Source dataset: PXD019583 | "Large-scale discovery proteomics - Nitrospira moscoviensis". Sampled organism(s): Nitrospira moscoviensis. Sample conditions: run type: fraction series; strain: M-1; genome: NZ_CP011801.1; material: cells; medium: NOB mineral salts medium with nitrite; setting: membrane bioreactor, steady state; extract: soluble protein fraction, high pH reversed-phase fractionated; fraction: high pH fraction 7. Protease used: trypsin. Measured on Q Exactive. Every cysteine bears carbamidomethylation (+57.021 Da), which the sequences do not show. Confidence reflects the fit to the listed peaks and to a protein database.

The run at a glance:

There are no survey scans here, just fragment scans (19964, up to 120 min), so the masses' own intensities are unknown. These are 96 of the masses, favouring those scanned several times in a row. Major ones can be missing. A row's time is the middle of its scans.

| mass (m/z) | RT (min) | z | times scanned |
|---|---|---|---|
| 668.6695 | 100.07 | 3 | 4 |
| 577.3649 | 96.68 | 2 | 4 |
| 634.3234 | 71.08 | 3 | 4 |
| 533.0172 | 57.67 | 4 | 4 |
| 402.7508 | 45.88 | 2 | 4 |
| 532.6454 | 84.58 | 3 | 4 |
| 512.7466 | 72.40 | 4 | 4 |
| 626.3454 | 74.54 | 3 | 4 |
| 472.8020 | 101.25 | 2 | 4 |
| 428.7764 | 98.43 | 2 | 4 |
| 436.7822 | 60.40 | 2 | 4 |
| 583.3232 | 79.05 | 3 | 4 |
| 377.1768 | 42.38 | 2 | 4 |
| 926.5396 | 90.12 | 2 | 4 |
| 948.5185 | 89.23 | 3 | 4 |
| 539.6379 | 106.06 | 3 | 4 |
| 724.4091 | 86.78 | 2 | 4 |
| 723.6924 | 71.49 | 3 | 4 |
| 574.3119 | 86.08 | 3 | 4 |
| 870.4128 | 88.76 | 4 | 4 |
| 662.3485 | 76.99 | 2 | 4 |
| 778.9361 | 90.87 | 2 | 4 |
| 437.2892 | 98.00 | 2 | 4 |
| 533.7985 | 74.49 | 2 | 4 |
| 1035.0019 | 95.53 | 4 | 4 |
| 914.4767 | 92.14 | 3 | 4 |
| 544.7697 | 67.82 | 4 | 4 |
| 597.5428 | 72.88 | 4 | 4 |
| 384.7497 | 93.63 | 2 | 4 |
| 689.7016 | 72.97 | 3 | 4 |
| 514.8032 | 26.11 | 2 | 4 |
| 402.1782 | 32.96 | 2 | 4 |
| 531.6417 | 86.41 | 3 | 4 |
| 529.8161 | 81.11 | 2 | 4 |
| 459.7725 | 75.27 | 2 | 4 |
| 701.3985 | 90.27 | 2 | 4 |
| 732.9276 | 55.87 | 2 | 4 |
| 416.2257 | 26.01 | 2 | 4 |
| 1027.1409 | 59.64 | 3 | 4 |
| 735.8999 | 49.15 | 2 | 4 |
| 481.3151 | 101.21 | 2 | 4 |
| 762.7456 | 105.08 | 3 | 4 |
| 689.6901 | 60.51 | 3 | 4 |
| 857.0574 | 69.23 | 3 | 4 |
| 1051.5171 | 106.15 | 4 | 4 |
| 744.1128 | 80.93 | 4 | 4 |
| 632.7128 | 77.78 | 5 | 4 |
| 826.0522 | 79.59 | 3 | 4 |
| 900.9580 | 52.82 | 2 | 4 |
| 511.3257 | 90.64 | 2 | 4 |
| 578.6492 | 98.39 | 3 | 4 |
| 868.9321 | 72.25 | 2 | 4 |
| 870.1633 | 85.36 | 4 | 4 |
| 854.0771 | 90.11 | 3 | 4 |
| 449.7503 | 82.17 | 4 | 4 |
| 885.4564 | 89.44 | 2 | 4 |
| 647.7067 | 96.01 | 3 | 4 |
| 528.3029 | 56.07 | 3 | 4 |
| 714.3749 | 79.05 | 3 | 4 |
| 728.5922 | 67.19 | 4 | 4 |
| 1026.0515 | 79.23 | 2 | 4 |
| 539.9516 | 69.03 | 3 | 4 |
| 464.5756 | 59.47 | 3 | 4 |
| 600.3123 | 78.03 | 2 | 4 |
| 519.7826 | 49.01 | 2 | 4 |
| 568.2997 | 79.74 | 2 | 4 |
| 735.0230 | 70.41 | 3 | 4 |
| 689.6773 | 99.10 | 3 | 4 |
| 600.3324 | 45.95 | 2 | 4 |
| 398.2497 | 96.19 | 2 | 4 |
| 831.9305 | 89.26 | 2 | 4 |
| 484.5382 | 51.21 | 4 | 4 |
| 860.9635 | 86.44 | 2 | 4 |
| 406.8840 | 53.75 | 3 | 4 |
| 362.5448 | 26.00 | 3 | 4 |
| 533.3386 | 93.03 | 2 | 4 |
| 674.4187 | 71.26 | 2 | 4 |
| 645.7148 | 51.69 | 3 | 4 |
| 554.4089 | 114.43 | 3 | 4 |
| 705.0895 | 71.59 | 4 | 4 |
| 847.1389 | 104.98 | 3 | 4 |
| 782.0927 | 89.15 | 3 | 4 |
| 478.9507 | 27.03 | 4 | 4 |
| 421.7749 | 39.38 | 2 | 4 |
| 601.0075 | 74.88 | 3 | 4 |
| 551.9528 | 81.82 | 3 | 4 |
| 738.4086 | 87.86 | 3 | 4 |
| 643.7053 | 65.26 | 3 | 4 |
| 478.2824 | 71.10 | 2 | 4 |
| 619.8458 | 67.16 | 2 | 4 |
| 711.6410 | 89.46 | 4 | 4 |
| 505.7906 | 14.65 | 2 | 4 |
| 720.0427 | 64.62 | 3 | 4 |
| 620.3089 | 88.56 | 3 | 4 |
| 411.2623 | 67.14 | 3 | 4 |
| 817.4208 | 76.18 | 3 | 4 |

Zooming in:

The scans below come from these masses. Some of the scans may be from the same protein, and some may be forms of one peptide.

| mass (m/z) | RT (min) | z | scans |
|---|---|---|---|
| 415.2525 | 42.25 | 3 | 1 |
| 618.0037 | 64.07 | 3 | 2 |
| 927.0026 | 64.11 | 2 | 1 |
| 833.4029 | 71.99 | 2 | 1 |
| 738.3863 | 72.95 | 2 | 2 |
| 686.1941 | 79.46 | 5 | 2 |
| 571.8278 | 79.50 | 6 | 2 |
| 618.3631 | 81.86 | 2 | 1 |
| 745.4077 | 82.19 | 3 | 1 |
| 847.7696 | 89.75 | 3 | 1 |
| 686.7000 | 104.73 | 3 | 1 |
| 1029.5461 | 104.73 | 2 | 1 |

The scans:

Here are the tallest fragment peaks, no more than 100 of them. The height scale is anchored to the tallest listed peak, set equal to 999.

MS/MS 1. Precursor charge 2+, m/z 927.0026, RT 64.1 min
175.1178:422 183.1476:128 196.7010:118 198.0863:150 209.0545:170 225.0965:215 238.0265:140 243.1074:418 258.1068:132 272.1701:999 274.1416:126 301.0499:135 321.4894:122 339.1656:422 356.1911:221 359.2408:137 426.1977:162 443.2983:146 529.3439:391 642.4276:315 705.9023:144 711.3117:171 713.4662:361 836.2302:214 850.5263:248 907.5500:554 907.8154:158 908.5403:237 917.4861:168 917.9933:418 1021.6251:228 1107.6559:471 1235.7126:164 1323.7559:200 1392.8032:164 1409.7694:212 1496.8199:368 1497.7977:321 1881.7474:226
Identified fragments: 175.1178: y1 +R; 359.2408: y3 +AL; 529.3439: y5 +GL; 642.4276: y6 +L; 713.4662: y7 +A; 850.5263: y8 +H; 907.5500: y9 +G; 1107.6559: y11 +SL; 1235.7126: y12 +Q; 1409.7694: y14 +SS; 1496.8199: y15 +S; 243.1074: b2 +QN; 356.1911: b3 +L; 225.0965: b2-H2O; 339.1656: b3-NH3; 426.1977: b4-NH3; 917.4861: parent-H2O^2+; 917.9933: parent-NH3^2+
Ranked matches:
  QNLSSSQSLGHALGLALR via the M+1 peak: 0.99

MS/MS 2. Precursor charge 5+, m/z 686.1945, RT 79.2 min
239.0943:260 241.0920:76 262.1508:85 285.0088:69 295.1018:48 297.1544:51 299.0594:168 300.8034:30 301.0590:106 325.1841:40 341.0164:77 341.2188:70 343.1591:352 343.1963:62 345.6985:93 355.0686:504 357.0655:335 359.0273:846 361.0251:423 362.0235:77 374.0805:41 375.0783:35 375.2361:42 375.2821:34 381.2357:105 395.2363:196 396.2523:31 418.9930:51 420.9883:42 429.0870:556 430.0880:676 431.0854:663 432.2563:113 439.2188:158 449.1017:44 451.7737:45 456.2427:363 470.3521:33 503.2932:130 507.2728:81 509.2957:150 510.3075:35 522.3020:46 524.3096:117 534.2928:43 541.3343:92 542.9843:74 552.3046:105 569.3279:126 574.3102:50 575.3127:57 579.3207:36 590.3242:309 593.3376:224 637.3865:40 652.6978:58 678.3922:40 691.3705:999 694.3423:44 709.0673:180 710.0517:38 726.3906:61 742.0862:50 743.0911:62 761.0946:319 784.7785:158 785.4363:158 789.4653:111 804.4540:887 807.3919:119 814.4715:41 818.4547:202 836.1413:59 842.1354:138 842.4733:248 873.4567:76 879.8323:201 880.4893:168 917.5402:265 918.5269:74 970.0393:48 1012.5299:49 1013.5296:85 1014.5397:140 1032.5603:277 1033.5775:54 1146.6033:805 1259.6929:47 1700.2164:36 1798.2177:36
Identified fragments: 509.2957: y8^2+; 542.9843: y13^3+; 709.0673: y19^3+; 742.0862: y20^3+ +V; 761.0946: y21^3+ +G; 784.7785: y22^3+ +A; 818.4547: y23^3+ +T; 842.1354: y24^3+ +A; 593.3376: b6; 345.6985: b7^2+ +P; 789.4653: b8 +V; 395.2363: b8^2+; 451.7737: b9^2+ +L; 652.6978: b21^3+; 879.8323: b27^3+; 678.3922: b15-NH3^2+; 970.0393: b21-NH3^2+; 842.4733: y24^3+ isotope
Ranked matches:
  APKPAQPVLATAGVAVAAADRPLKDLDRPTFLR via the M+1 peak: 0.55

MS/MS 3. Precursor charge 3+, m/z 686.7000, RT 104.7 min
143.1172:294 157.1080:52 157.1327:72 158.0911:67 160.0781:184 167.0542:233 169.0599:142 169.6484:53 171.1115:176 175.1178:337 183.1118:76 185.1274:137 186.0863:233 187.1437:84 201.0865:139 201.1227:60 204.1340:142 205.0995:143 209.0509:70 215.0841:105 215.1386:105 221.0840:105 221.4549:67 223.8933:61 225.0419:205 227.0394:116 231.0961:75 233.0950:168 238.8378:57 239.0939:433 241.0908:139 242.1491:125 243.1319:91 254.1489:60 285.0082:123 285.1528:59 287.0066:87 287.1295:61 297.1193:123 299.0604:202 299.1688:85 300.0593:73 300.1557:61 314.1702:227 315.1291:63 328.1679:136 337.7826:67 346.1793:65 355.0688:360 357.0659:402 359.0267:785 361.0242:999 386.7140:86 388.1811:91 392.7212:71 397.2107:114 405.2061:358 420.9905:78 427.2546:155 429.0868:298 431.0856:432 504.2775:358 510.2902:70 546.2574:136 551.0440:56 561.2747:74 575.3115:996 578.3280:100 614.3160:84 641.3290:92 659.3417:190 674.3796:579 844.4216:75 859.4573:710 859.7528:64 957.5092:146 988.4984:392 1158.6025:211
Identified fragments: 175.1178: y1 +R; 405.2061: y3 +TE; 504.2775: y4 +V; 575.3115: y5 +A; 674.3796: y6 +V; 859.4573: y8 +GQ; 988.4984: y9 +E; 1158.6025: y11 +GL; 233.0950: b2 +MT; 346.1793: b3 +L; 546.2574: b5 +AE; 659.3417: b6 +L; 957.5092: b9 +LQG; 157.1080: y1-H2O; 158.0911: y1-NH3; 287.1295: y2-NH3; 388.1811: y3-NH3; 392.7212: y7-H2O^2+; 215.0841: b2-H2O; 328.1679: b3-H2O; 641.3290: b6-H2O; 205.0995: a2; 285.1528: int GQV; 297.1193: int EGQ-H2O; 299.1688: int LQG; 300.1557: int GLE; 314.1702: int LAE; 315.1291: int EGQ; 427.2546: int LAEL
Ranked matches:
  MTLAELLQGLEGQVAVTER: 0.99

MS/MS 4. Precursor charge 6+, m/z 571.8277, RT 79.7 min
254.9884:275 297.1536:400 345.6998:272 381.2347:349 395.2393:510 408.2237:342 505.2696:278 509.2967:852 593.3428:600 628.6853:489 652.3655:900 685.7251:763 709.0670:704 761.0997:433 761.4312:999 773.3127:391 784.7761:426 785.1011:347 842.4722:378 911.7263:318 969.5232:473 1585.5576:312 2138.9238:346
Identified fragments: 509.2967: y8^2+; 628.6853: y16^3+; 652.3655: y17^3+ +A; 709.0670: y19^3+ +AV; 761.0997: y21^3+ +GV; 784.7761: y22^3+ +A; 593.3428: b6; 345.6998: b7^2+ +P; 395.2393: b8^2+ +V; 969.5232: y17-NH3^2+; 297.1536: int PAQ; 761.4312: y21^3+ isotope
Ranked matches:
  APKPAQPVLATAGVAVAAADRPLKDLDRPTFLR: 0.90

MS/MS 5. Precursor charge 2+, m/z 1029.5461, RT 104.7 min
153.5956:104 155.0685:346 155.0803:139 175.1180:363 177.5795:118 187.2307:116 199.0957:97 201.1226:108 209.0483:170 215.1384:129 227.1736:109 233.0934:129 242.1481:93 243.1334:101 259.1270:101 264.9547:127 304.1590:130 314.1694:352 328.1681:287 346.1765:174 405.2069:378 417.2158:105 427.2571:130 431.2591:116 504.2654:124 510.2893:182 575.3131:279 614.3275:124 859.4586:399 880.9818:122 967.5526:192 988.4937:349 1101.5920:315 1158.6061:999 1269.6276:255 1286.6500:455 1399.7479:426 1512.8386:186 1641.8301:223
The same neutral mass as scan 3, in a different charge state and at about the same time. The peaks in common include scan 3's b3, y1, y3, y4, y5, y8, y9 and y11.
Identified fragments: 175.1180: y1 +R; 304.1590: y2 +E; 405.2069: y3 +T; 504.2654: y4 +V; 575.3131: y5 +A; 859.4586: y8 +GQV; 988.4937: y9 +E; 1101.5920: y10 +L; 1158.6061: y11 +G; 1286.6500: y12 +Q; 1399.7479: y13 +L; 1512.8386: y14 +L; 233.0934: b2 +MT; 346.1765: b3 +L; 417.2158: b4 +A; 1269.6276: y12-NH3; 328.1681: b3-H2O; 201.1226: int VT; 215.1384: int TL; 227.1736: int LL; 242.1481: int LQ; 243.1334: int EL; 314.1694: int LAE
Ranked matches:
  MTLAELLQGLEGQVAVTER: 0.99

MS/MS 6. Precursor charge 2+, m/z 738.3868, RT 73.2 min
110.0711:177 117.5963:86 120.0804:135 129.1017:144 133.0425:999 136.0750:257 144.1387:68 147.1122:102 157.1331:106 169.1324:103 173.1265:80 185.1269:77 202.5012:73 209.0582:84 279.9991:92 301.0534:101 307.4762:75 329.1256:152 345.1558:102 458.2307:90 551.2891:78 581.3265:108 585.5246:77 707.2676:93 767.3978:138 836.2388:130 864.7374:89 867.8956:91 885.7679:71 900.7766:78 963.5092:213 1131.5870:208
Identified fragments: 147.1122: y1 +K; 581.3265: y5; 767.3978: y6 +W; 963.5092: y8 +PV; 185.1269: b2 +AL; 345.1558: b3 +C; 129.1017: y1-H2O; 157.1331: a2; 133.0425: imm(C(cam)); 136.0750: imm(Y)
Ranked matches:
  ALCPAPVWTYGLK: 0.90

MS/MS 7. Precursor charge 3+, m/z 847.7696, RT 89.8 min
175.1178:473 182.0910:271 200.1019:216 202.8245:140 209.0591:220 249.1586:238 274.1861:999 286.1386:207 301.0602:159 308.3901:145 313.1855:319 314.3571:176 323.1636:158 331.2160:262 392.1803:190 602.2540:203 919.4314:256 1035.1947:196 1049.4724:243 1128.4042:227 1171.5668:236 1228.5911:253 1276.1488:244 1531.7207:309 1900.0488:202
Identified fragments: 175.1178: y1 +R; 274.1861: y2 +V; 1171.5668: y10; 1228.5911: y11 +G; 200.1019: b2 +QA; 313.1855: b3 +I; 182.0910: b2-H2O; 286.1386: int ADV
Ranked matches:
  QAIQGIADVITTTGHVNVDFADVR via the M+1 peak: 0.80
  QAIQ[Deamidated]GIADVITTTGHVNVDFADVR: 0.05
The extra dalton could be deamidation or an isotope peak.

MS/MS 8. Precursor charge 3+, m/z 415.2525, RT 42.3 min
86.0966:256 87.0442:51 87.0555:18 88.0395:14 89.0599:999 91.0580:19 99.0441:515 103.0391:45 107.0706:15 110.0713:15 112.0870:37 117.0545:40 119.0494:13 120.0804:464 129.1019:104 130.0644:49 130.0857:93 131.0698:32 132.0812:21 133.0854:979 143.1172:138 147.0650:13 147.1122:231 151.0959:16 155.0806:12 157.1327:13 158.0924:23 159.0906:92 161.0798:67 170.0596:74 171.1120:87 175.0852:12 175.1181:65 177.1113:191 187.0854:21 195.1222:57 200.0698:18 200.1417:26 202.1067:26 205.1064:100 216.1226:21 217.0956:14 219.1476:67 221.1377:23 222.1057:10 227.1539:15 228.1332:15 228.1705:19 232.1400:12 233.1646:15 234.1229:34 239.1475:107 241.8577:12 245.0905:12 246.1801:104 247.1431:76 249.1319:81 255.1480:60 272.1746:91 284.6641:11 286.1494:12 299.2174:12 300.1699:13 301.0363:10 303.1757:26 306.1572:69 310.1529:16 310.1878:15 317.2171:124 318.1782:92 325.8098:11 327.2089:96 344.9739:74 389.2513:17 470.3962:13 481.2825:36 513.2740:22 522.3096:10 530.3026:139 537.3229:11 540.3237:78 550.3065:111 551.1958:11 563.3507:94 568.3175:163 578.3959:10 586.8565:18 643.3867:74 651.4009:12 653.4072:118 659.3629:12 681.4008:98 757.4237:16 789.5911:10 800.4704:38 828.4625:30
Identified fragments: 147.1122: y1 +K; 246.1801: y2 +V; 317.2171: y3 +A; 563.3507: y5 +FV; 537.3229: y10^2+; 586.8565: y11^2+ +V; 171.1120: b2 +AV; 327.2089: b3 +R; 481.2825: b5 +PG; 568.3175: b6 +S; 284.6641: b6^2+; 681.4008: b7 +L; 828.4625: b8 +F; 129.1019: y1-H2O; 130.0857: y1-NH3; 228.1705: y2-H2O; 310.1878: b3-NH3; 232.1400: b5-H2O^2+; 550.3065: b6-H2O; 540.3237: b11-H2O^2+; 143.1172: a2; 299.2174: a3; 653.4072: a7; 800.4704: a8; 318.1782: int FVA; 86.0966: imm(L/I); 112.0870: imm(R-NH3); 120.0804: imm(F)
Ranked matches:
  AVRPGSLFVAVK: 0.99

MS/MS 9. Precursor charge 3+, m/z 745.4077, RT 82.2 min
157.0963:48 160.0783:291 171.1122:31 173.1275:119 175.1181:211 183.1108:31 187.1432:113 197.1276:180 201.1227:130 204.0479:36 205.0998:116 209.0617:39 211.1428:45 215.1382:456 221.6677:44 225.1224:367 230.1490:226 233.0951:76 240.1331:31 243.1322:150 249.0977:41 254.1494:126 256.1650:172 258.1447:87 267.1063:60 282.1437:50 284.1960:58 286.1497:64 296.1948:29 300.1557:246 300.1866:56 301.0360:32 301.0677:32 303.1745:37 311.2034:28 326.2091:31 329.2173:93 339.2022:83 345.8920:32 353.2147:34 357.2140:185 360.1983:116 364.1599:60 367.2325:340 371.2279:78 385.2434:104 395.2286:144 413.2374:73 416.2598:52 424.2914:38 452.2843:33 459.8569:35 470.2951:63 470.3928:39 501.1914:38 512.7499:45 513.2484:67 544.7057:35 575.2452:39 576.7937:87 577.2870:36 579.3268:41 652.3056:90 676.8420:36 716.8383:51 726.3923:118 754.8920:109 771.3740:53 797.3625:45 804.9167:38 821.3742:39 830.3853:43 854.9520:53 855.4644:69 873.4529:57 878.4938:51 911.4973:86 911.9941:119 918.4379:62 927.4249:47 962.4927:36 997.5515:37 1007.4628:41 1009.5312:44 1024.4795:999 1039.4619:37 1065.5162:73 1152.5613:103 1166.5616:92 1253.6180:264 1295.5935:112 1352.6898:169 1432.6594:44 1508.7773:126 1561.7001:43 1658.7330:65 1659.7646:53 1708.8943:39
Identified fragments: 175.1181: y1 +R; 303.1745: y2 +Q; 360.1983: y3 +G; 652.3056: y5 +YE; 927.4249: y7 +FQ; 1024.4795: y8 +P; 512.7499: y8^2+; 1152.5613: y9 +K; 576.7937: y9^2+; 1253.6180: y10 +T; 1352.6898: y11 +V; 676.8420: y11^2+; 726.3923: y12^2+ +V; 1508.7773: y13 +G; 754.8920: y13^2+; 1708.8943: y15 +TV; 854.9520: y15^2+; 911.4973: y16^2+ +L; 243.1322: b2 +EL; 300.1557: b3 +G; 413.2374: b4 +I; 286.1497: y2-NH3; 1007.4628: y8-NH3; 225.1224: b2-H2O; 282.1437: b3-H2O; 395.2286: b4-H2O; 215.1382: a2; 385.2434: a4; 157.0963: int VG; 171.1122: int LG; 173.1275: int TV-CO; 183.1108: int TV-H2O; 201.1227: int TV; 230.1490: int TK; 240.1331: int TVG-H2O; 256.1650: int VGV; 258.1447: int TVG; 284.1960: int LGI; 329.2173: int VTK; 357.2140: int TVGV; 371.2279: int LTVG; 911.9941: y16^2+ isotope
Ranked matches:
  ELGILTVGVVTKPFQYEGQR: 0.99

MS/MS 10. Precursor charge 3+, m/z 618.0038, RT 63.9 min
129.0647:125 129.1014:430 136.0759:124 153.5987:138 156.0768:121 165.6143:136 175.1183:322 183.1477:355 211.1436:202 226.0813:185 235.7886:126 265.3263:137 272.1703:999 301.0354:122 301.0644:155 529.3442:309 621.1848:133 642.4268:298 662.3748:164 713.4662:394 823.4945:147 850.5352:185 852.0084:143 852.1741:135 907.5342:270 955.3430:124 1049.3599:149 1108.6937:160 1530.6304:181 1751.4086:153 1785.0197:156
Identified fragments: 175.1183: y1 +R; 529.3442: y5; 642.4268: y6 +L; 713.4662: y7 +A; 907.5342: y9 +GH; 226.0813: b2-NH3
Ranked matches:
  QNLSSSQSLGHALGLALR: 0.90

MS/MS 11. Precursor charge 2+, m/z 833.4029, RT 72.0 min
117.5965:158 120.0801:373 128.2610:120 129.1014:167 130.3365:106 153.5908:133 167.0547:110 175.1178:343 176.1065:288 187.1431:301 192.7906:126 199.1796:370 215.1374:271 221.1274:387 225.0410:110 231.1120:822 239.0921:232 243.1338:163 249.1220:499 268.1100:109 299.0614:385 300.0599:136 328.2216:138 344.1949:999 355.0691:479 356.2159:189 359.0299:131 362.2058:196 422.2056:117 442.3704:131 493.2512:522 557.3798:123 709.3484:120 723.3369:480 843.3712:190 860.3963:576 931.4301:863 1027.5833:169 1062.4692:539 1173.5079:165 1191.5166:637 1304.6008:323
Identified fragments: 175.1178: y1 +R; 493.2512: y4 +GFN; 723.3369: y6 +TE; 860.3963: y7 +H; 931.4301: y8 +A; 1062.4692: y9 +M; 1191.5166: y10 +E; 1304.6008: y11 +L; 709.3484: y12^2+ +L; 249.1220: b2 +FT; 362.2058: b3 +L; 843.3712: y7-NH3; 1173.5079: y10-H2O; 231.1120: b2-H2O; 344.1949: b3-H2O; 221.1274: a2; 187.1431: int TL-CO; 215.1374: int TL; 243.1338: int LE; 328.2216: int TLL; 356.2159: int LLE; 120.0801: imm(F)
Ranked matches:
  FTLLEMAHTEGFNR: 0.99

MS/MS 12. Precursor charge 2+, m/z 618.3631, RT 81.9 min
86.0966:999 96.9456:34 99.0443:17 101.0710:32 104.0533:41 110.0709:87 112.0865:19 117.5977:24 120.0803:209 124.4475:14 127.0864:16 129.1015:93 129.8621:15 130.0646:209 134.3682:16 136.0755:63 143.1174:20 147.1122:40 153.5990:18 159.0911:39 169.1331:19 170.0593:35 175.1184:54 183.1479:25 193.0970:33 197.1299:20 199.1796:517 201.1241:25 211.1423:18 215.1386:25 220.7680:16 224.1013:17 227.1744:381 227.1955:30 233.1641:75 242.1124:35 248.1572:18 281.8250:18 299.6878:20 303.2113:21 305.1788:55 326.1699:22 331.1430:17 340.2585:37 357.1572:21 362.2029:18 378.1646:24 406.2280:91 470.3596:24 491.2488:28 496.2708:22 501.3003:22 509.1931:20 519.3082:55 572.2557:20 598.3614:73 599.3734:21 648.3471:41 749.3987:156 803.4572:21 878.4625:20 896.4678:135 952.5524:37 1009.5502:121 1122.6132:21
Identified fragments: 147.1122: y1 +K; 248.1572: y2 +T; 305.1788: y3 +G; 406.2280: y4 +T; 519.3082: y5 +L; 648.3471: y6 +E; 749.3987: y7 +T; 896.4678: y8 +F; 1009.5502: y9 +L; 227.1744: b2 +LL; 340.2585: b3 +L; 129.1015: y1-H2O; 501.3003: y5-H2O; 878.4625: y8-H2O; 496.2708: y9-H2O^2+; 199.1796: a2; 215.1386: int LT; 362.2029: int LFT; 378.1646: int FTE; 491.2488: int LFTE; 86.0966: imm(L/I); 120.0803: imm(F)
Ranked matches:
  LLLFTELTGTK: 0.99

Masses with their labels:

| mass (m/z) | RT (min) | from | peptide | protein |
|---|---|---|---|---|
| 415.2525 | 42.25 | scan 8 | AVRPGSLFVAVK | murE |
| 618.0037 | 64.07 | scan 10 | QNLSSSQSLGHALGLALR | Putative Proteasome, alpha subunit (A0A0K2G8P9) |
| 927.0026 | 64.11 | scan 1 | QNLSSSQSLGHALGLALR via the M+1 peak | Putative Proteasome, alpha subunit (A0A0K2G8P9) |
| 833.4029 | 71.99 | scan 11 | FTLLEMAHTEGFNR | Putative Proteasome, alpha subunit (A0A0K2G8P9) |
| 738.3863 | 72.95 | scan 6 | ALCPAPVWTYGLK | murE |
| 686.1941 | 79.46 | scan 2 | APKPAQPVLATAGVAVAAADRPLKDLDRPTFLR via the M+1 peak (uncertain) | ftsZ, if the peptide is right |
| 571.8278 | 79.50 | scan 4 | APKPAQPVLATAGVAVAAADRPLKDLDRPTFLR | ftsZ |
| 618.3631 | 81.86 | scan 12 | LLLFTELTGTK | murE |
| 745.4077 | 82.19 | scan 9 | ELGILTVGVVTKPFQYEGQR | ftsZ |
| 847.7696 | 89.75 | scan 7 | QAIQGIADVITTTGHVNVDFADVR via the M+1 peak (uncertain) | ftsZ |
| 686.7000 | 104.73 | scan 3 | MTLAELLQGLEGQVAVTER | murE |
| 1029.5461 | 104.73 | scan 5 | MTLAELLQGLEGQVAVTER | murE |

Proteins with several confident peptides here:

- Scans 1, 10 and 11: 2 peptides of Putative Proteasome, alpha subunit (NITMOv2_0804, A0A0K2G8P9). These scans cover residues 73-86 and 169-186 of its 272 residues.
- Scans 3, 5, 6, 8 and 12: 4 peptides of UDP-N-acetylmuramoyl-L-alanyl-D-glutamate--2,6-diaminopimelate ligase (murE, A0A0K2G7X0). These scans cover residues 1-19, 36-47, 223-233 and 253-265 of its 500 residues.
- Scans 4, 7 and 9: 3 peptides of Cell division protein FtsZ (ftsZ, A0A0K2G883). These scans cover residues 123-142, 192-215 and 336-368 of its 399 residues. Scan 2 may belong here too.